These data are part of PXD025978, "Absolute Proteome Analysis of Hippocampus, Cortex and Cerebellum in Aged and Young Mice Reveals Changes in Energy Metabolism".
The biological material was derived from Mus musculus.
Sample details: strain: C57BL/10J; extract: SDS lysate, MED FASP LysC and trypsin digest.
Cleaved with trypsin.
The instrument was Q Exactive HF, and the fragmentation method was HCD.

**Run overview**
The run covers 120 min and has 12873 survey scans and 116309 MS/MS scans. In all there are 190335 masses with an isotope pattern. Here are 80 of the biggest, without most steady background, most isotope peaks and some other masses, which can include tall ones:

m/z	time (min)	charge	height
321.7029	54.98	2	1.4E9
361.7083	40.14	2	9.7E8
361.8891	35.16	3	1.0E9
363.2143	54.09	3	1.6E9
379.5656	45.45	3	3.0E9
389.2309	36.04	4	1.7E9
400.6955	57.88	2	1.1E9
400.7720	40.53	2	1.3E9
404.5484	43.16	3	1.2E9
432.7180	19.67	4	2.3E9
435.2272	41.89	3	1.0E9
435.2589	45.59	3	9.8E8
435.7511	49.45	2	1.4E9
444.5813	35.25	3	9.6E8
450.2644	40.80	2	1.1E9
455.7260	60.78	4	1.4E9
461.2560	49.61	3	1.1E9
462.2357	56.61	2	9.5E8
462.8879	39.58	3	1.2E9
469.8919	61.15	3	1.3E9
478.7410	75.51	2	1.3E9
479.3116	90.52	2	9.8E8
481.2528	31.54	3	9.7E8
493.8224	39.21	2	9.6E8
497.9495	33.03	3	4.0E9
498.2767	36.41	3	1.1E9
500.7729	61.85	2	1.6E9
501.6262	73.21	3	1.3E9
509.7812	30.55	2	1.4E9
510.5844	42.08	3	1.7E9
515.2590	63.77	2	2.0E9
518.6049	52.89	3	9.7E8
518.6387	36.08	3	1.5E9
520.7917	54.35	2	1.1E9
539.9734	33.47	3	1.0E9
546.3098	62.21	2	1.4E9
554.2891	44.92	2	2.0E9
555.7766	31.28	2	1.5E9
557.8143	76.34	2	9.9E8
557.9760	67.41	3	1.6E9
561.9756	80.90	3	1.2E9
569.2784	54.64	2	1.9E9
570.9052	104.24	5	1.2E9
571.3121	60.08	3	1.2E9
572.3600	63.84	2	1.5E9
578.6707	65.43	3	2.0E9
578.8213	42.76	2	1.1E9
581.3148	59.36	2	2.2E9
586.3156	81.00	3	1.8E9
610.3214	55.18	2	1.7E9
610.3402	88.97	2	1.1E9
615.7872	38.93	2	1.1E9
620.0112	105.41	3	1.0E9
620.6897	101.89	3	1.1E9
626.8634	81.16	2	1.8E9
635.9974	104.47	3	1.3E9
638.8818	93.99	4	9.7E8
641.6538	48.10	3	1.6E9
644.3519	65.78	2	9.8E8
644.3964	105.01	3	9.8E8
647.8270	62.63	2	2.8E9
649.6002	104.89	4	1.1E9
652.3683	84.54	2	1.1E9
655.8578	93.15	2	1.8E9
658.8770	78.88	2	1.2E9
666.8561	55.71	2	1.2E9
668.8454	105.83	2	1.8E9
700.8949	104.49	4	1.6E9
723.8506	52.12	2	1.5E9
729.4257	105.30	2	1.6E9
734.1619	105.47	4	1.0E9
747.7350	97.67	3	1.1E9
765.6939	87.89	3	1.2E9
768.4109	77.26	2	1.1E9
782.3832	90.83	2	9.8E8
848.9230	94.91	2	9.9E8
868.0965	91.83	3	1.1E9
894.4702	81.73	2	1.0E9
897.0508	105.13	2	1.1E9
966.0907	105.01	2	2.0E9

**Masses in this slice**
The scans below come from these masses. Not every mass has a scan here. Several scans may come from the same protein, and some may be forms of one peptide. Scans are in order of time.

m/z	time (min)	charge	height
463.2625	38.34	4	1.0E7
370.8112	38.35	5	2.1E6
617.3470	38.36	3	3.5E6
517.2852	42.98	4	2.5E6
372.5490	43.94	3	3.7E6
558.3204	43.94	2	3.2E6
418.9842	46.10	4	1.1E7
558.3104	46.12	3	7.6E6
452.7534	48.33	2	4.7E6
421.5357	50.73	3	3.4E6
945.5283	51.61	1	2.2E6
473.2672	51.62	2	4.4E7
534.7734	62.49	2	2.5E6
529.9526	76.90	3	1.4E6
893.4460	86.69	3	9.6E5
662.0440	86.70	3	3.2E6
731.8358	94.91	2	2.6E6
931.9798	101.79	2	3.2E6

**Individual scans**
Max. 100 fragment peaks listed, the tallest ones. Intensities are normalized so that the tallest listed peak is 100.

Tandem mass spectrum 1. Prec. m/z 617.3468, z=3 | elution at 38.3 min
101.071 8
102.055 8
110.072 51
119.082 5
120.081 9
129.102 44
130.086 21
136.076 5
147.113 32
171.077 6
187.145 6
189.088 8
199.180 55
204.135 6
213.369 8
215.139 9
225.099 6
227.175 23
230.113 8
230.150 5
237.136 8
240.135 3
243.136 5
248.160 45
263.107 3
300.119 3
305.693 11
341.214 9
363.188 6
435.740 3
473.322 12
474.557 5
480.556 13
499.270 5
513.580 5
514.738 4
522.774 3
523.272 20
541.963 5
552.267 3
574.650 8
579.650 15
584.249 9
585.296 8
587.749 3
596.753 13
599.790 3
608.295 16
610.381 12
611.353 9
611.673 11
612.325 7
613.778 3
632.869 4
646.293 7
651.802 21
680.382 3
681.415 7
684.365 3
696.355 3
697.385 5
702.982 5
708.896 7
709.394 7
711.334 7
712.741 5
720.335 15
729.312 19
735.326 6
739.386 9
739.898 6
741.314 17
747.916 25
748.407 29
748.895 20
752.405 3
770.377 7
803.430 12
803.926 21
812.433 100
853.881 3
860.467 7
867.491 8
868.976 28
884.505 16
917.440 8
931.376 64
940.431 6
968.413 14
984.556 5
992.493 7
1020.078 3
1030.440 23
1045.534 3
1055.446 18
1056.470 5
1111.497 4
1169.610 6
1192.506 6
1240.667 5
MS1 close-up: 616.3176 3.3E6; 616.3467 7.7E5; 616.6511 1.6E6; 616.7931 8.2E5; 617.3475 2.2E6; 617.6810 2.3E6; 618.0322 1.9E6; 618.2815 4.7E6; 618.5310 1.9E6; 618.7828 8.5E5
What each peak is: 147.11 y(1)+ | 473.32 y(4)+ | 610.38 y(5)+ | 305.69 y(5)++ | 681.42 y(6)+ | 341.21 y(6)++ | 867.49 y(8)+ | 632.87 y(11)++ | 697.39 y(12)++ | 747.92 y(13)++ | 812.43 y(14)++ | 868.98 y(15)++ | 579.65 y(15)+++ | 227.18 b(2)+ | 435.74 b(7)++ | 1169.61 b(10)+ | 1240.67 b(11)+ | 129.10 y(1)-H2O+ | 130.09 y(1)-NH3+ | 739.39 y(13)-NH3++ | 803.43 y(14)-H2O++ | 803.93 y(14)-NH3++ | 860.47 y(15)-NH3++ | 363.19 b(6)-NH3++ | 612.33 b(11)-NH3++ | 199.18 a(2)+ | 611.35 parent-H2O+++ | 611.67 parent-NH3+++ | 215.14 internal-LE-CO | 243.14 internal-LE | 101.07 imm Q | 102.06 imm E | 110.07 imm H
Best candidate: LLETERQLGEAHGRLK
Probability correct: 99%
From: Early endosome antigen 1 (Eea1, Q8BL66)

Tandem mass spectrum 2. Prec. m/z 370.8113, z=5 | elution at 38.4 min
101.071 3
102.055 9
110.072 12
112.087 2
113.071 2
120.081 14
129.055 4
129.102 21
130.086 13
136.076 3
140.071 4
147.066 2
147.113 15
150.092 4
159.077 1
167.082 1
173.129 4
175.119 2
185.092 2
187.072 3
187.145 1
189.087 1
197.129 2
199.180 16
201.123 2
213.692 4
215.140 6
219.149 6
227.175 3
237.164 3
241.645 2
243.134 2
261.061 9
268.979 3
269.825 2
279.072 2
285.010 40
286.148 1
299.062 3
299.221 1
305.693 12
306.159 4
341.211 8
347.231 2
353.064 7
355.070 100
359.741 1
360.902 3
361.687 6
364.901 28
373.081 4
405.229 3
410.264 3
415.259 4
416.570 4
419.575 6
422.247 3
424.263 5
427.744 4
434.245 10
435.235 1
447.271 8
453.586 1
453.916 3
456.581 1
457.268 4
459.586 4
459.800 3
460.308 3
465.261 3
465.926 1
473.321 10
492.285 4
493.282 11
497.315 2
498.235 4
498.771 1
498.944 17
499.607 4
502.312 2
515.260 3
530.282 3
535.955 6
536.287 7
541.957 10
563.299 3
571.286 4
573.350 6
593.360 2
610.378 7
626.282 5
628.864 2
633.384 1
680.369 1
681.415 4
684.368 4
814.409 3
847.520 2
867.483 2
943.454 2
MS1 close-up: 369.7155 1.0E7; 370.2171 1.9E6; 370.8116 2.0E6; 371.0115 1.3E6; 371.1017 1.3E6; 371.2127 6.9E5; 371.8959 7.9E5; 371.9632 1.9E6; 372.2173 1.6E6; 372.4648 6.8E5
The same neutral mass as scan 1, in a different charge state and at about the same time. Shared peaks include that scan's b(2)+, y(1)+, y(4)+, y(5)+, y(5)++, y(6)+, y(6)++ and y(8)+.
What each peak is: 147.11 y(1)+ | 473.32 y(4)+ | 237.16 y(4)++ | 610.38 y(5)+ | 305.69 y(5)++ | 681.42 y(6)+ | 341.21 y(6)++ | 867.48 y(8)+ | 434.25 y(8)++ | 422.25 y(11)+++ | 465.26 y(12)+++ | 498.94 y(13)+++ | 541.96 y(14)+++ | 227.18 b(2)+ | 457.27 b(4)+ | 492.29 b(8)++ | 129.10 y(1)-H2O+ | 130.09 y(1)-NH3+ | 593.36 y(5)-NH3+ | 199.18 a(2)+ | 515.26 internal-TERQ | 101.07 imm Q | 102.06 imm E | 110.07 imm H | 112.09 imm R-NH3
Best candidate: LLETERQLGEAHGRLK
Probability correct: 99%
From: Early endosome antigen 1 (Eea1, Q8BL66)

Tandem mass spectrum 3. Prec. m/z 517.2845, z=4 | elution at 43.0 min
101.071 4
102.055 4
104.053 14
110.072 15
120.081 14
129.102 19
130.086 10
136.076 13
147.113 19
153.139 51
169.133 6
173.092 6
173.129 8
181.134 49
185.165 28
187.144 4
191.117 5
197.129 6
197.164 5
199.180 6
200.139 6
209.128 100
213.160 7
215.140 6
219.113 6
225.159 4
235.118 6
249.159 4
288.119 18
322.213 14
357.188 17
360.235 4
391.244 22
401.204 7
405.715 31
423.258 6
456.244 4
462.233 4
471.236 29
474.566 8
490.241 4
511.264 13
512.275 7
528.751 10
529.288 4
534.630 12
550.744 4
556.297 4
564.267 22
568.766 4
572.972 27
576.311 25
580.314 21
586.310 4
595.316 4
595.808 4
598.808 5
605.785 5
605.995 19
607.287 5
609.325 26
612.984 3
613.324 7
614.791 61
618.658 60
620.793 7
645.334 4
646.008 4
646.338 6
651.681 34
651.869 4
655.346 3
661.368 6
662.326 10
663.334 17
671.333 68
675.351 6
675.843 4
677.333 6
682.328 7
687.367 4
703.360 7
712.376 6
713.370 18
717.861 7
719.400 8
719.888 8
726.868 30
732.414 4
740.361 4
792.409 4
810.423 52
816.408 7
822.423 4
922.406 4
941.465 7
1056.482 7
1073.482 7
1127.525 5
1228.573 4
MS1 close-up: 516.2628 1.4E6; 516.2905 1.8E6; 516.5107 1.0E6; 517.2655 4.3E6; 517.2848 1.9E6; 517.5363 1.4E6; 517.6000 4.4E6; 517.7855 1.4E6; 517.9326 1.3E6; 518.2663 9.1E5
What each peak is: -
Best candidate: unknown

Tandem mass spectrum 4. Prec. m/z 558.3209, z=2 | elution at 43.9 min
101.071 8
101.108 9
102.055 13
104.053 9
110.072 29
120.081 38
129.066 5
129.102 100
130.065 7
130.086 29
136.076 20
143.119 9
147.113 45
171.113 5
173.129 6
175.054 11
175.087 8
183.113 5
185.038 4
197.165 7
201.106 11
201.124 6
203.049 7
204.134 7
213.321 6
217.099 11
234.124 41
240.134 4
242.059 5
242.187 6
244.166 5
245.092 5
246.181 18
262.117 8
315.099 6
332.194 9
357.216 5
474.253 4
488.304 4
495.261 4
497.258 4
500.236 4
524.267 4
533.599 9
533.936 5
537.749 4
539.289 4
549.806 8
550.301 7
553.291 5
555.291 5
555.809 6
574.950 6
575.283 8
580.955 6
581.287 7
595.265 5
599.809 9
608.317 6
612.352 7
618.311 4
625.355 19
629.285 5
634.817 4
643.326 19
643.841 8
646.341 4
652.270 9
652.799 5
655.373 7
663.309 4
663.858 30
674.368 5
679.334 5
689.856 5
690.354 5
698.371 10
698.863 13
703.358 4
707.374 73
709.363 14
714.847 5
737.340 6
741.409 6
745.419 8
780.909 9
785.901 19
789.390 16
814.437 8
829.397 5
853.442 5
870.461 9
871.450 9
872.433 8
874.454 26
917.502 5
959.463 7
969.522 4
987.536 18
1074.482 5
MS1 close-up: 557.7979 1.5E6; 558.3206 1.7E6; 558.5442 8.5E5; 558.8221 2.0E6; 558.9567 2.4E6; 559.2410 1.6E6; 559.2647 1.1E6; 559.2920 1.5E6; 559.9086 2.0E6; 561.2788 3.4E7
What each peak is: 147.11 y(1)+ | 246.18 y(2)+ | 488.30 y(4)+ | 674.37 y(6)+ | 745.42 y(7)+ | 874.45 y(8)+ | 987.54 y(9)+ | 242.19 b(2)+ | 741.41 b(7)+ | 870.46 b(8)+ | 969.52 b(9)+ | 129.10 y(1)-H2O+ | 130.09 y(1)-NH3+ | 357.22 y(3)-H2O+ | 539.29 b(5)-H2O+ | 853.44 b(8)-NH3+ | 101.11 a(1)+ | 549.81 parent-NH3++ | 102.06 imm E
Best candidate: KLEADALEVK
Probability correct: 99%
From: Early endosome antigen 1 (Eea1, Q8BL66)

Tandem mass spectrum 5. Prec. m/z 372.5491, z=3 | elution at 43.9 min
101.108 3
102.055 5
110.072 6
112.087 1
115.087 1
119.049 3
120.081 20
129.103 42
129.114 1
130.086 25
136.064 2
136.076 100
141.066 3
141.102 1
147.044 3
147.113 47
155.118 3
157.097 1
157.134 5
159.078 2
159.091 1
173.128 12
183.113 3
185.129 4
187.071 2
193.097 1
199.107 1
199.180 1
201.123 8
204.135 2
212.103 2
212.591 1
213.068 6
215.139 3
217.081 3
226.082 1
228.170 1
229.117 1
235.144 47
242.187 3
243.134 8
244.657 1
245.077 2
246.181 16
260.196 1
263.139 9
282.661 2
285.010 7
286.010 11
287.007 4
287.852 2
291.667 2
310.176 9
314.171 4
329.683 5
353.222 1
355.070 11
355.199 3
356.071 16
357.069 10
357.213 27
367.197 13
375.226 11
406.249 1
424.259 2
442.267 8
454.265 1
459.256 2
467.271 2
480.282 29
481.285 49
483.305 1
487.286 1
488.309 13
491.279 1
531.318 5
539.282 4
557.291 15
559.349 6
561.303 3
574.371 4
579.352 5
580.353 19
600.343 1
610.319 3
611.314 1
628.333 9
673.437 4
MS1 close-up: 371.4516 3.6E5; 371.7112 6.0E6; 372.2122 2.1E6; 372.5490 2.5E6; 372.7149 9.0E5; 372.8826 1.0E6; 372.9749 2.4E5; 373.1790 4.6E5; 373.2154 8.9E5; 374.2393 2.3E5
Same neutral mass as scan 4, at another charge and at about the same time. Recurring here: scan 4's b(2)+, y(1)+, y(2)+ and y(4)+.
What each peak is: 147.11 y(1)+ | 246.18 y(2)+ | 375.23 y(3)+ | 488.31 y(4)+ | 244.66 y(4)++ | 559.35 y(5)+ | 242.19 b(2)+ | 442.27 b(4)+ | 557.29 b(5)+ | 628.33 b(6)+ | 129.10 y(1)-H2O+ | 130.09 y(1)-NH3+ | 228.17 y(2)-H2O+ | 357.21 y(3)-H2O+ | 353.22 b(3)-H2O+ | 424.26 b(4)-H2O+ | 539.28 b(5)-H2O+ | 610.32 b(6)-H2O+ | 101.11 a(1)+ | 314.17 internal-LEA | 102.06 imm E
Best candidate: KLEADALEVK
Probability correct: 99%
From: Early endosome antigen 1 (Eea1, Q8BL66)

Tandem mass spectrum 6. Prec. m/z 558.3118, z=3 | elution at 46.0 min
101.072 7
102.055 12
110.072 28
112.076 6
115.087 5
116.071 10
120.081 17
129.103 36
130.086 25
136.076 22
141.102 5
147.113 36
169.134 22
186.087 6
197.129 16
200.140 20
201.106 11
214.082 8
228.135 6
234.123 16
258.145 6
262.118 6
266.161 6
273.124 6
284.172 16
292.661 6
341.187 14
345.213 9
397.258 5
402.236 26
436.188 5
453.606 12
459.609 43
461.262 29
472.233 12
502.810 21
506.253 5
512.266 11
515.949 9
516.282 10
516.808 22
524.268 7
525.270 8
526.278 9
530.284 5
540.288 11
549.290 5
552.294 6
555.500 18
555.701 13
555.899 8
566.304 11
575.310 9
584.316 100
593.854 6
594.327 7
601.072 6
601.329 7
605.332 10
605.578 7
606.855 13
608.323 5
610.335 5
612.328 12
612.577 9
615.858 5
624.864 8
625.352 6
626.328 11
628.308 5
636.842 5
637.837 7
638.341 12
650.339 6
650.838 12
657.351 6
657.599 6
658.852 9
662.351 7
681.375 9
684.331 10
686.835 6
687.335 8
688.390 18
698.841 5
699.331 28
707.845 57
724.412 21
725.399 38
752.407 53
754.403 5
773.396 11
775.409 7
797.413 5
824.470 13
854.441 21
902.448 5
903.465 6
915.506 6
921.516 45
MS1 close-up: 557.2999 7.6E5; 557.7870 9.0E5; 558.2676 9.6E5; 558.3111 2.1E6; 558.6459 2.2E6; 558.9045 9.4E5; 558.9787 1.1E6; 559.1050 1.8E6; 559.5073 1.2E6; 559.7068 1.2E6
What each peak is: 147.11 y(1)+ | 284.17 y(2)+ | 397.26 y(3)+ | 626.33 y(5)+ | 725.40 y(6)+ | 824.47 y(7)+ | 921.52 y(8)+ | 461.26 y(8)++ | 584.32 b(6)+ | 292.66 b(6)++ | 681.38 b(7)+ | 341.19 b(7)++ | 752.41 b(8)+ | 129.10 y(1)-H2O+ | 130.09 y(1)-NH3+ | 266.16 y(2)-H2O+ | 608.32 y(5)-H2O+ | 566.30 b(6)-H2O+ | 724.41 a(8)+ | 525.27 internal-PVVND | 110.07 imm H
Best candidate: ARLAGDPAPVVNDIHK
Probability correct: 99%
From: Dystroglycan 1 (Dag1, Q62165)

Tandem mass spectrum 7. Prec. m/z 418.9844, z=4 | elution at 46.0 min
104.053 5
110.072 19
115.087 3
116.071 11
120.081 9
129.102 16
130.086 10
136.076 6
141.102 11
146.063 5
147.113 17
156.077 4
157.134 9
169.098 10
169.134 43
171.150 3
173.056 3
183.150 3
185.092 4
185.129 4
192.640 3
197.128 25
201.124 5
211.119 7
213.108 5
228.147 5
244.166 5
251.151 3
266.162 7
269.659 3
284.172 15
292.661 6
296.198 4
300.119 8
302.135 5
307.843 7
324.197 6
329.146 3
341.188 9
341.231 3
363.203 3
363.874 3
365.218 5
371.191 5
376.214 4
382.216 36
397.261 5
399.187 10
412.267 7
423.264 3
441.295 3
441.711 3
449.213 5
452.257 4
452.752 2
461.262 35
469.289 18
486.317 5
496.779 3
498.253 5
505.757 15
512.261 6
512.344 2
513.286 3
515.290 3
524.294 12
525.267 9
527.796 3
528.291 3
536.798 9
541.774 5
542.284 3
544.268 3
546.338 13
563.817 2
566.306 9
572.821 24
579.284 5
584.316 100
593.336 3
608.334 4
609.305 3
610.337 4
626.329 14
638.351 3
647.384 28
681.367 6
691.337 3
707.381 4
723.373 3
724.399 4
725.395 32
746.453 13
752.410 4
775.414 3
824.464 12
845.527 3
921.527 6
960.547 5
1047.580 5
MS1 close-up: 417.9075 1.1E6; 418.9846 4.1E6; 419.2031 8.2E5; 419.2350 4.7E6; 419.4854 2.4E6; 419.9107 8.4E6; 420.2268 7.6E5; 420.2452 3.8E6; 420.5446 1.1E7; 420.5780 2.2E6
The same neutral mass as scan 6, at another charge and at about the same time. Shared peaks include scan 6's b(8)+, y(1)+, y(2)+, y(3)+, y(5)+, y(6)+, y(7)+ and y(8)++.
What each peak is: 147.11 y(1)+ | 284.17 y(2)+ | 397.26 y(3)+ | 626.33 y(5)+ | 725.40 y(6)+ | 363.20 y(6)++ | 824.46 y(7)+ | 461.26 y(8)++ | 307.84 y(8)+++ | 496.78 y(9)++ | 363.87 y(10)+++ | 228.15 b(2)+ | 341.23 b(3)+ | 412.27 b(4)+ | 469.29 b(5)+ | 584.32 b(6)+ | 292.66 b(6)++ | 681.37 b(7)+ | 341.19 b(7)++ | 752.41 b(8)+ | 129.10 y(1)-H2O+ | 130.09 y(1)-NH3+ | 266.16 y(2)-H2O+ | 609.31 y(5)-NH3+ | 707.38 y(6)-H2O+ | 452.75 y(8)-NH3++ | 536.80 y(10)-NH3++ | 211.12 b(2)-NH3+ | 452.26 b(5)-NH3+ | 566.31 b(6)-H2O+ | 515.29 b(11)-H2O++ | 441.30 a(5)+ | 141.10 internal-PA-CO | 157.13 internal-LA-CO | 169.10 internal-PA | 169.13 internal-PV-CO | 173.06 internal-GD | 185.13 internal-LA | 197.13 internal-PV | 251.15 internal-IH | 296.20 internal-PVV | 329.15 internal-VND | 365.22 internal-PAPV | 525.27 internal-PVVND | 638.35 internal-PVVNDI | 110.07 imm H
Best candidate: ARLAGDPAPVVNDIHK
Probability correct: 99%
From: Dystroglycan 1 (Dag1, Q62165)
Probable co-eluting peptide: LPSDVVTSVRGK/3 at m/z 419.91, with 546.34 y(5)+ | 647.38 y(6)+ | 746.45 y(7)+ | 845.53 y(8)+ | 960.55 y(9)+ | 1047.58 y(10)+

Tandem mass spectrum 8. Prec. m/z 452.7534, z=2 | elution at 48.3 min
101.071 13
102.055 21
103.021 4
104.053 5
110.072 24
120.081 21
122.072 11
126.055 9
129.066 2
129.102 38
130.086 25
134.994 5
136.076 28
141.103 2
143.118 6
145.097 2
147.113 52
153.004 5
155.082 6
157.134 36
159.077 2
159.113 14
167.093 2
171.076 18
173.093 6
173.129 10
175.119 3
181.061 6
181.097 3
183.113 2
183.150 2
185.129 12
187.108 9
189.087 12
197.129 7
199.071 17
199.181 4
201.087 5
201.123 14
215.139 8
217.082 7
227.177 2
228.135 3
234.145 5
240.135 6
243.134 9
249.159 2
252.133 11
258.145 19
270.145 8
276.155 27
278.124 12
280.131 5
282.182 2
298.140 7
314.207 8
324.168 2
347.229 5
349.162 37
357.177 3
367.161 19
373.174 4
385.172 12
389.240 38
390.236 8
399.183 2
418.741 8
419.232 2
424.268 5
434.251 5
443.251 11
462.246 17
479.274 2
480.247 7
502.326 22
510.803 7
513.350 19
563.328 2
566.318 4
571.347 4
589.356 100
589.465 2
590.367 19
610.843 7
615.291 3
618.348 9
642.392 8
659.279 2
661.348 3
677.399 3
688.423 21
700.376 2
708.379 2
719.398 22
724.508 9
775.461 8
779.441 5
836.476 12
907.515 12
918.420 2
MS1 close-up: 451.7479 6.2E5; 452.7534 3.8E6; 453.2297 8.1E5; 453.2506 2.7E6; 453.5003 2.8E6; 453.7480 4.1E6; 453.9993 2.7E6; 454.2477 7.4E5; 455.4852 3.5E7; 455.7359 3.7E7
What each peak is: 147.11 y(1)+ | 276.16 y(2)+ | 389.24 y(3)+ | 502.33 y(4)+ | 589.36 y(5)+ | 688.42 y(6)+ | 775.46 y(7)+ | 217.08 b(2)+ | 129.10 y(1)-H2O+ | 130.09 y(1)-NH3+ | 258.15 y(2)-H2O+ | 571.35 y(5)-H2O+ | 199.07 b(2)-H2O+ | 298.14 b(3)-H2O+ | 385.17 b(4)-H2O+ | 102.06 a(1)+ | 189.09 a(2)+ | 314.21 internal-SLL | 443.25 internal-SLLE
Best candidate: ESVSLLEK
Probability correct: 99%
From: Early endosome antigen 1 (Eea1, Q8BL66)

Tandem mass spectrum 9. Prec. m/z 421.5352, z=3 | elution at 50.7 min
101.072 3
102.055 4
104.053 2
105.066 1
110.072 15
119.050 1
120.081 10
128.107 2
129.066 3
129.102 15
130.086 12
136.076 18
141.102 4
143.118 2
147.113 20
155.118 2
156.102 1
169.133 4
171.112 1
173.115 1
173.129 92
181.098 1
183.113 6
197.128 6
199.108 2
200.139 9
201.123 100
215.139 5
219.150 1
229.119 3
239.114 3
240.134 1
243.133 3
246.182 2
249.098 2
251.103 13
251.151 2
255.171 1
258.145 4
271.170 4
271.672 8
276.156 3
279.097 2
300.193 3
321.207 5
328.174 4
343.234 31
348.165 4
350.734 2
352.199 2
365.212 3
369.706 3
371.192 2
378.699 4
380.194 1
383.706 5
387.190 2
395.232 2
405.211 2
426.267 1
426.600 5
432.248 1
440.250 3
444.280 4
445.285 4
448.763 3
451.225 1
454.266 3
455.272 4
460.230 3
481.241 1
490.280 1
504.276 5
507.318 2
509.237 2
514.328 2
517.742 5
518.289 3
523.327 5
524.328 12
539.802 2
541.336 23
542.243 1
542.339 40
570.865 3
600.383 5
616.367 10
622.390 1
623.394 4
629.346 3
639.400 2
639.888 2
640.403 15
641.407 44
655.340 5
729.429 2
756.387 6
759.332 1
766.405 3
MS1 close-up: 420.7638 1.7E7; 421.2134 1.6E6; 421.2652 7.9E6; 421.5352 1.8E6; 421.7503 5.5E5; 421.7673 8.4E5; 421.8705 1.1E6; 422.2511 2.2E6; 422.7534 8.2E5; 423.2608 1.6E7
What each peak is: 147.11 y(1)+ | 276.16 y(2)+ | 655.34 y(5)+ | 328.17 y(5)++ | 756.39 y(6)+ | 378.70 y(6)++ | 460.23 y(7)++ | 517.74 y(8)++ | 229.12 b(2)+ | 129.10 y(1)-H2O+ | 130.09 y(1)-NH3+ | 258.15 y(2)-H2O+ | 387.19 y(3)-H2O+ | 451.23 y(7)-H2O++ | 201.12 a(2)+ | 352.20 internal-THL | 380.19 internal-HLE | 481.24 internal-THLE | 509.24 internal-HLEE | 102.06 imm E | 110.07 imm H | 136.08 imm Y
Best candidate: DLDYTHLEEK
Probability correct: 99%
From: Early endosome antigen 1 (Eea1, Q8BL66)
Probable co-eluting peptide: SIVPTPVK/2 at m/z 420.76, with 246.18 y(2)+ | 300.19 b(3)+ | 343.23 y(3)+ | 444.28 y(4)+ | 541.34 y(5)+ | 640.40 y(6)+

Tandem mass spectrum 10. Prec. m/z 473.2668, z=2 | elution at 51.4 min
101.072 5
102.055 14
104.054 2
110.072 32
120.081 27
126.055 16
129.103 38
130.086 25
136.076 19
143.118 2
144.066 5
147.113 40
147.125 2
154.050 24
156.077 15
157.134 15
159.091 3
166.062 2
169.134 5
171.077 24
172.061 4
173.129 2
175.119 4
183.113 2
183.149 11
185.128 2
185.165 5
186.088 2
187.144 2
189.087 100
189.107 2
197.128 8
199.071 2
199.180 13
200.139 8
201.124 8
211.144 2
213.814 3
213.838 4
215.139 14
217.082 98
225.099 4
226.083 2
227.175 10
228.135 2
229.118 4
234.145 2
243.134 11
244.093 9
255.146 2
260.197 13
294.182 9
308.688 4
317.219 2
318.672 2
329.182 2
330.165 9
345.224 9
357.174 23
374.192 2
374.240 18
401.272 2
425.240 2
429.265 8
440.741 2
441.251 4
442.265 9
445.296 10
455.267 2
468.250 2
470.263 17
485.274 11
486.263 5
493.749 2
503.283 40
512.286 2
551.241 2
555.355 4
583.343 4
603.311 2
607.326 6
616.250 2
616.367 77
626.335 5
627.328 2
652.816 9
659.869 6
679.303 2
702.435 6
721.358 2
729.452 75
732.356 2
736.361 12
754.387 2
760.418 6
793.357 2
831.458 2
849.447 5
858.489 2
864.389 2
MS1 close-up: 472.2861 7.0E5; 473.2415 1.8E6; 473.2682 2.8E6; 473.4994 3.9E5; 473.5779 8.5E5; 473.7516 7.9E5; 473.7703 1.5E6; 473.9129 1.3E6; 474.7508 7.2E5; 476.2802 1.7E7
What each peak is: 147.11 y(1)+ | 260.20 y(2)+ | 374.24 y(3)+ | 503.28 y(4)+ | 616.37 y(5)+ | 308.69 y(5)++ | 729.45 y(6)+ | 858.49 y(7)+ | 217.08 b(2)+ | 330.17 b(3)+ | 129.10 y(1)-H2O+ | 130.09 y(1)-NH3+ | 485.27 y(4)-H2O+ | 199.07 b(2)-H2O+ | 425.24 b(4)-H2O+ | 189.09 a(2)+ | 199.18 internal-IL-CO | 200.14 internal-NI-CO | 215.14 internal-EI-CO | 226.08 internal-EN-H2O | 227.18 internal-IL | 228.14 internal-NI | 243.13 internal-EI | 244.09 internal-EN | 357.17 internal-LEN | 470.26 internal-ILEN | 102.06 imm E
Best candidate: SEILENIK
Probability correct: 99%
From: Early endosome antigen 1 (Eea1, Q8BL66)

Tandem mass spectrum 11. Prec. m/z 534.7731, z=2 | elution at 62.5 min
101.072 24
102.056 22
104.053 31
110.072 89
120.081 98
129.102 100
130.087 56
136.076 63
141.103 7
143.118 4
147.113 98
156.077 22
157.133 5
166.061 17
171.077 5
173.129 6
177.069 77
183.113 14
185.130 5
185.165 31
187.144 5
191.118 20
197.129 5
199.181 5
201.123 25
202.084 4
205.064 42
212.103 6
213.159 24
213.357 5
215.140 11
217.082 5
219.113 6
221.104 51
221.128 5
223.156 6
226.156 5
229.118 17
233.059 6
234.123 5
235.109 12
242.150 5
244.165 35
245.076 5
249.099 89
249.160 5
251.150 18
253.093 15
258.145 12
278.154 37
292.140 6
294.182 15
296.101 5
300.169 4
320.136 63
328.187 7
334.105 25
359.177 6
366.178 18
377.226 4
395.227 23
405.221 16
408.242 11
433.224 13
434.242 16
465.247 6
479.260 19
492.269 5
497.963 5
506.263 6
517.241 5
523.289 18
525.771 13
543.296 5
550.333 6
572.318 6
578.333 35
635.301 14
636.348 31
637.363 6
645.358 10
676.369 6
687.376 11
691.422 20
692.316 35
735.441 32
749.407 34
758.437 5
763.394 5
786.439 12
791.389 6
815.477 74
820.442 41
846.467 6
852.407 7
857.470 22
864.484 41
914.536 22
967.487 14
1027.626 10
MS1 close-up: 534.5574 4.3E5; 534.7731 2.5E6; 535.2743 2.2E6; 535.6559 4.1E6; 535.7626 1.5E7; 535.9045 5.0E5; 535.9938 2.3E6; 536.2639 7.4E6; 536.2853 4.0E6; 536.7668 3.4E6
What each peak is: 147.11 y(1)+ | 278.15 y(2)+ | 377.23 y(3)+ | 434.24 y(4)+ | 749.41 y(7)+ | 820.44 y(8)+ | 479.26 y(9)++ | 249.10 b(2)+ | 320.14 b(3)+ | 433.22 b(4)+ | 635.30 b(6)+ | 692.32 b(7)+ | 791.39 b(8)+ | 129.10 y(1)-H2O+ | 130.09 y(1)-NH3+ | 221.10 a(2)+ | 292.14 a(3)+ | 763.39 a(8)+ | 525.77 parent-H2O++ | 359.18 internal-CVGV | 101.07 imm Q | 104.05 imm M | 110.07 imm H
Best candidate: [Gln->pyro-Glu]-QHALCVGVMK
Probability correct: 99%
From: Malignant T-cell-amplified sequence 1 (Mcts1, Q9DB27)
Probable co-eluting peptide: IHDIVLVGGSTRIPK/3 at m/z 535.66, with 244.17 y(2)+ | 251.15 b(2)+ | 366.18 b(3)+ | 578.33 b(5)+ | 815.48 y(8)+ | 1027.63 y(10)+

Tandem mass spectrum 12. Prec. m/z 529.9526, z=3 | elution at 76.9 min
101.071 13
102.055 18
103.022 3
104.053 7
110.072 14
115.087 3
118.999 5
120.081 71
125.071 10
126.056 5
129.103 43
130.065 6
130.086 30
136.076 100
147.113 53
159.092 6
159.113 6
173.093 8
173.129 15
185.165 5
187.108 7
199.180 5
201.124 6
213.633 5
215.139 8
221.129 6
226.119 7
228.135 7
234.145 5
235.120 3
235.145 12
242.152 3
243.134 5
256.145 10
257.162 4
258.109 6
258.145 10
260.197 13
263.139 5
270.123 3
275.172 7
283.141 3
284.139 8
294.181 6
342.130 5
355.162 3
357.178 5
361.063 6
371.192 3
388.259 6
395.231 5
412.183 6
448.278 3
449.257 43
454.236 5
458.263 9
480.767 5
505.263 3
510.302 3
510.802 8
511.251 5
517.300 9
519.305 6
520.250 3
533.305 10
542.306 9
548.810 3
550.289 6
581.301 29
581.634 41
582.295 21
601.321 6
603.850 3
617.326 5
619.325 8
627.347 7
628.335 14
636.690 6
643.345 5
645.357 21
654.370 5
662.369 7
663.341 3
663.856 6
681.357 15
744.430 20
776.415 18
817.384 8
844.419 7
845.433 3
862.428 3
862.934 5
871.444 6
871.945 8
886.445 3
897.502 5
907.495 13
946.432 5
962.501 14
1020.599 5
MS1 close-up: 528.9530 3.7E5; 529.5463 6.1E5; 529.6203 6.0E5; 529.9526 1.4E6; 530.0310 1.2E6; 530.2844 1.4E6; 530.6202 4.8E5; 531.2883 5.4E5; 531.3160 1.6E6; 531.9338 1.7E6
What each peak is: 147.11 y(1)+ | 275.17 y(2)+ | 388.26 y(3)+ | 517.30 y(4)+ | 645.36 y(5)+ | 744.43 y(6)+ | 907.50 y(7)+ | 283.14 b(3)+ | 412.18 b(4)+ | 511.25 b(5)+ | 582.30 b(6)+ | 681.36 b(7)+ | 844.42 b(8)+ | 129.10 y(1)-H2O+ | 130.09 y(1)-NH3+ | 257.16 y(2)-H2O+ | 258.15 y(2)-NH3+ | 627.35 y(5)-H2O+ | 628.34 y(5)-NH3+ | 663.34 b(7)-H2O+ | 355.16 internal-PQE | 357.18 internal-QEV | 371.19 internal-QEI | 101.07 imm Q | 102.06 imm E | 136.08 imm Y
Best candidate: GPQEVAVYVQEIQK
Probability correct: 99%
From: Early endosome antigen 1 (Eea1, Q8BL66)

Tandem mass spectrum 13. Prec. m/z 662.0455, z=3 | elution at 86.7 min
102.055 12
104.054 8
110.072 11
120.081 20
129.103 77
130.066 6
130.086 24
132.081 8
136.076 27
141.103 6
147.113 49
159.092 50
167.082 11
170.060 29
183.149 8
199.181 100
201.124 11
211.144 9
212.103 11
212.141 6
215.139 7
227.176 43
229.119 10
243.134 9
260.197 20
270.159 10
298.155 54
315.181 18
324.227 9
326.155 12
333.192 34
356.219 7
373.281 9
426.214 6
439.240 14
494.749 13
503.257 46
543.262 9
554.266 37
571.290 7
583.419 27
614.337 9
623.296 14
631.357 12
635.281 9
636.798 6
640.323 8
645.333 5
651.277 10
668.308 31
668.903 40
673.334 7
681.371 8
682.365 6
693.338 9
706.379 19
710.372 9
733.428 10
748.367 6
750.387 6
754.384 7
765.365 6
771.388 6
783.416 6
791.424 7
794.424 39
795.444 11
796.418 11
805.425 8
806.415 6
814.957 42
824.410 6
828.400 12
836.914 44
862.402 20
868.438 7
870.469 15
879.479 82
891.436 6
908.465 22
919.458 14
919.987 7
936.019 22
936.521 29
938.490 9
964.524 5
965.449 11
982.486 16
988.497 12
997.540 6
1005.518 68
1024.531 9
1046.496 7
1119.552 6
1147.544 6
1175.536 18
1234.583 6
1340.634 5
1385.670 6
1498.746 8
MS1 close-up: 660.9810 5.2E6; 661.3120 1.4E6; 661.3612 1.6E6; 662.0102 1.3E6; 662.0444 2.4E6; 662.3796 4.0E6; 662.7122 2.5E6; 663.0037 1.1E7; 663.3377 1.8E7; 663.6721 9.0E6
What each peak is: 147.11 y(1)+ | 260.20 y(2)+ | 373.28 y(3)+ | 583.42 y(5)+ | 668.90 y(12)++ | 733.43 y(13)++ | 814.96 y(14)++ | 879.48 y(15)++ | 936.02 y(16)++ | 227.18 b(2)+ | 356.22 b(3)+ | 1498.75 b(13)+ | 806.42 b(14)++ | 129.10 y(1)-H2O+ | 130.09 y(1)-NH3+ | 870.47 y(15)-H2O++ | 199.18 a(2)+ | 324.23 internal-PLL | 102.06 imm E | 136.08 imm Y | 936.52 y(16)++ iso1
Best candidate: LLEYEPRSGEQVPLLLK
Probability correct: 99%
From: Vacuolar protein sorting-associated protein 16 homolog (Vps16, Q920Q4)

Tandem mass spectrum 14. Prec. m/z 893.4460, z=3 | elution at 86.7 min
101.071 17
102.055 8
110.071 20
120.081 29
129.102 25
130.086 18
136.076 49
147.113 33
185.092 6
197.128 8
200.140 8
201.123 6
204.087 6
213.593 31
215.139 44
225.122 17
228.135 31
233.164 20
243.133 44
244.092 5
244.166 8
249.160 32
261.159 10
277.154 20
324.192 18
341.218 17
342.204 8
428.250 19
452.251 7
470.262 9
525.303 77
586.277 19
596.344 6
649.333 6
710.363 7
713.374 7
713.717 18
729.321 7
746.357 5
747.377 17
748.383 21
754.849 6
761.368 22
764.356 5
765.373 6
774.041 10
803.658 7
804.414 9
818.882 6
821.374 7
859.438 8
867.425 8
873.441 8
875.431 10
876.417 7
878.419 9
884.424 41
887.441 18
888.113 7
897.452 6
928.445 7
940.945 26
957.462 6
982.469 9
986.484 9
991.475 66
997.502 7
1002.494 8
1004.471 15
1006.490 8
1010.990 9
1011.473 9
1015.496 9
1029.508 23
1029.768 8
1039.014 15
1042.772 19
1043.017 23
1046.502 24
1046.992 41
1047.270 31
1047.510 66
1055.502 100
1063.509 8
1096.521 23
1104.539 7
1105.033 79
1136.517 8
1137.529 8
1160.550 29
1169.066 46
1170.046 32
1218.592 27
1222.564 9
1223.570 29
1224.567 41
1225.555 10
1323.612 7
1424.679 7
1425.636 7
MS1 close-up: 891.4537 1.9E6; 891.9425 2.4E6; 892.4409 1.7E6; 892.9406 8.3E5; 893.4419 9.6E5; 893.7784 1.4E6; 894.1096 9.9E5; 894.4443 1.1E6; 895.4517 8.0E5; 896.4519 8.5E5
What each peak is: 147.11 y(1)+ | 761.37 y(12)++ | 818.88 y(13)++ | 940.95 y(15)++ | 991.48 y(16)++ | 1055.50 y(17)++ | 1105.03 y(18)++ | 1169.07 y(19)++ | 1218.59 y(20)++ | 243.13 b(2)+ | 342.20 b(3)+ | 470.26 b(4)+ | 129.10 y(1)-H2O+ | 130.09 y(1)-NH3+ | 982.47 y(16)-H2O++ | 1046.50 y(17)-H2O++ | 1046.99 y(17)-NH3++ | 1096.52 y(18)-NH3++ | 1160.55 y(19)-NH3++ | 225.12 b(2)-H2O+ | 324.19 b(3)-H2O+ | 452.25 b(4)-H2O+ | 102.06 a(1)+ | 215.14 a(2)+ | 887.44 parent-H2O+++ | 341.22 internal-LVQ | 101.07 imm Q
Best candidate: ELVQVQTLMDNMTLERERESEK
Probability correct: 90%
From: Early endosome antigen 1 (Eea1, Q8BL66)

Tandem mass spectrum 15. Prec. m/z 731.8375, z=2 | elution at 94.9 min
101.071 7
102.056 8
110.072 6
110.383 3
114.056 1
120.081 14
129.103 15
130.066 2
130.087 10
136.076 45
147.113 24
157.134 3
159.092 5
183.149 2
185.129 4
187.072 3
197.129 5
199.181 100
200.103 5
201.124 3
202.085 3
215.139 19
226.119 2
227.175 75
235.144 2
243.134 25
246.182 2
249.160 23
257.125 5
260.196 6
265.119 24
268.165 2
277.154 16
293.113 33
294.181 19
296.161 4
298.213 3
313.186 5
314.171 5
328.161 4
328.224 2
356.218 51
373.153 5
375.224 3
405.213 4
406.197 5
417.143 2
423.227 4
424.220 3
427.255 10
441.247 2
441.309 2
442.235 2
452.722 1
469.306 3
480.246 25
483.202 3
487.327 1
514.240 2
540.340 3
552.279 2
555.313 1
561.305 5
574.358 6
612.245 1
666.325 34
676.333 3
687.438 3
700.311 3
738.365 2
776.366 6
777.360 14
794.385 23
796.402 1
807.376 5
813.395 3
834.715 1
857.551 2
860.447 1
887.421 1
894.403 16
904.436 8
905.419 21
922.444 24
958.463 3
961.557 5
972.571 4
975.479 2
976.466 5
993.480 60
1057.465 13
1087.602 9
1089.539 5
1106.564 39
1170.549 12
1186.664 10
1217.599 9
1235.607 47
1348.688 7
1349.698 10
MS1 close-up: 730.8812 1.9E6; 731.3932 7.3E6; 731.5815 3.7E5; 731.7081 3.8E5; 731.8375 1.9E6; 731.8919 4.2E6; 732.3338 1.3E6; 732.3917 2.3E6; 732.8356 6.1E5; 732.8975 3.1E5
What each peak is: 147.11 y(1)+ | 260.20 y(2)+ | 375.22 y(3)+ | 561.31 y(4)+ | 676.33 y(5)+ | 807.38 y(6)+ | 894.40 y(7)+ | 1057.47 y(8)+ | 1170.55 y(9)+ | 293.11 b(2)+ | 406.20 b(3)+ | 129.10 y(1)-H2O+ | 130.09 y(1)-NH3+ | 265.12 a(2)+ | 102.06 imm E | 136.08 imm Y | 159.09 imm W
Best candidate: YELYSMDWDLK
Probability correct: 90%
From: Vacuolar protein sorting-associated protein 16 homolog (Vps16, Q920Q4)

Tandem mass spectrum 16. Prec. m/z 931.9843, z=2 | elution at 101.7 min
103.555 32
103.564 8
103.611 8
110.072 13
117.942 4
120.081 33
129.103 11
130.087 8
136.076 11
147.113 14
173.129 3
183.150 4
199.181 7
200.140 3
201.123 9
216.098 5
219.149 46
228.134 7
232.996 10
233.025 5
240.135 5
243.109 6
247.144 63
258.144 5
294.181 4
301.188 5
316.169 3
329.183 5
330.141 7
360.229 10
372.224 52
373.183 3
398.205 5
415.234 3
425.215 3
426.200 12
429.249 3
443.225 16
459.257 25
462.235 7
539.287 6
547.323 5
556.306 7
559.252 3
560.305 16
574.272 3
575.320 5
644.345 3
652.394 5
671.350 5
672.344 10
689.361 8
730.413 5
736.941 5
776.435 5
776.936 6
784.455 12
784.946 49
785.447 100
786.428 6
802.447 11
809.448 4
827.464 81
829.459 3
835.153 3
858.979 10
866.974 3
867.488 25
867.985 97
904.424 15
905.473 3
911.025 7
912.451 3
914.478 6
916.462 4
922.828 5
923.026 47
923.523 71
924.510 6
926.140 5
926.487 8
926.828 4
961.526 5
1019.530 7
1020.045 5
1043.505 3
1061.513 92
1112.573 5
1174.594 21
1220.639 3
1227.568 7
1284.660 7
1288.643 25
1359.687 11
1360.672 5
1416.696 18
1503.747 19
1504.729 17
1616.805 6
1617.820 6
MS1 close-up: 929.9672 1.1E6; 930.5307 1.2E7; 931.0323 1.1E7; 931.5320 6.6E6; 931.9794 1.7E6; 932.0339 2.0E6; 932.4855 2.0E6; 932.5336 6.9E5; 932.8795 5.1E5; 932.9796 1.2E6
What each peak is: 147.11 y(1)+ | 372.22 y(4)+ | 459.26 y(5)+ | 560.31 y(6)+ | 730.41 y(8)+ | 827.46 y(9)+ | 1061.51 y(11)+ | 1174.59 y(12)+ | 1288.64 y(13)+ | 1359.69 y(14)+ | 1416.70 y(15)+ | 1616.81 y(17)+ | 247.14 b(2)+ | 360.23 b(3)+ | 575.32 b(6)+ | 689.36 b(7)+ | 802.45 b(8)+ | 129.10 y(1)-H2O+ | 130.09 y(1)-NH3+ | 200.14 y(2)-H2O+ | 201.12 y(2)-NH3+ | 258.14 y(3)-NH3+ | 809.45 y(9)-H2O+ | 1043.51 y(11)-H2O+ | 429.25 b(4)-H2O+ | 671.35 b(7)-H2O+ | 916.46 b(9)-NH3+ | 219.15 a(2)+ | 547.32 a(6)+ | 216.10 internal-SGA | 228.13 internal-NI | 243.11 internal-GAN | 329.18 internal-LSGA | 330.14 internal-SGAN | 120.08 imm F | 1617.82 y(17)+ iso1
Best candidate: FVLSGANIMCPGLTSPGAK
Probability correct: 99%
From: Malignant T-cell-amplified sequence 1 (Mcts1, Q9DB27) (or a close relative)

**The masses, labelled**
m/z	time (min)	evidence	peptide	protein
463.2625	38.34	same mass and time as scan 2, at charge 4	LLETERQLGEAHGRLK	Eea1
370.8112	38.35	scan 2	LLETERQLGEAHGRLK	Eea1
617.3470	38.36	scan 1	LLETERQLGEAHGRLK	Eea1
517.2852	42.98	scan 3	no label	-
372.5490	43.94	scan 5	KLEADALEVK	Eea1
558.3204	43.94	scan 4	KLEADALEVK	Eea1
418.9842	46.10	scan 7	ARLAGDPAPVVNDIHK	Dag1
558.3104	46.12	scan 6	ARLAGDPAPVVNDIHK	Dag1
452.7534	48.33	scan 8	ESVSLLEK	Eea1
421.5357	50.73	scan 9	DLDYTHLEEK	Eea1
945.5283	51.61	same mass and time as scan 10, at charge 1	SEILENIK	Eea1
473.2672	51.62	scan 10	SEILENIK	Eea1
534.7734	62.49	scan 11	[Gln->pyro-Glu]-QHALCVGVMK	Mcts1
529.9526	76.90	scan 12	GPQEVAVYVQEIQK	Eea1
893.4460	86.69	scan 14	ELVQVQTLMDNMTLERERESEK	Eea1
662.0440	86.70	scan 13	LLEYEPRSGEQVPLLLK	Vps16
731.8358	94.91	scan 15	YELYSMDWDLK	Vps16
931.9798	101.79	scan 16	FVLSGANIMCPGLTSPGAK	Mcts1 (or a close relative)

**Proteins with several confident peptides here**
- Scans 1, 2, 4, 5, 8, 9, 10, 12 and 14: 7 peptides of Early endosome antigen 1 (Eea1, Q8BL66). These scans cover residues 229-250, 279-292, 315-324, 423-438, 537-544, 734-743 and 792-799 of its 1411 residues.
- Scans 11 and 16: 2 peptides of Malignant T-cell-amplified sequence 1 (Mcts1, Q9DB27). These scans cover residues 104-122 and 140-149 of its 181 residues. 1 of the peptides could also come from a close relative.
- Scans 13 and 15: 2 peptides of Vacuolar protein sorting-associated protein 16 homolog (Vps16, Q920Q4). These scans cover residues 20-30 and 538-554 of its 839 residues.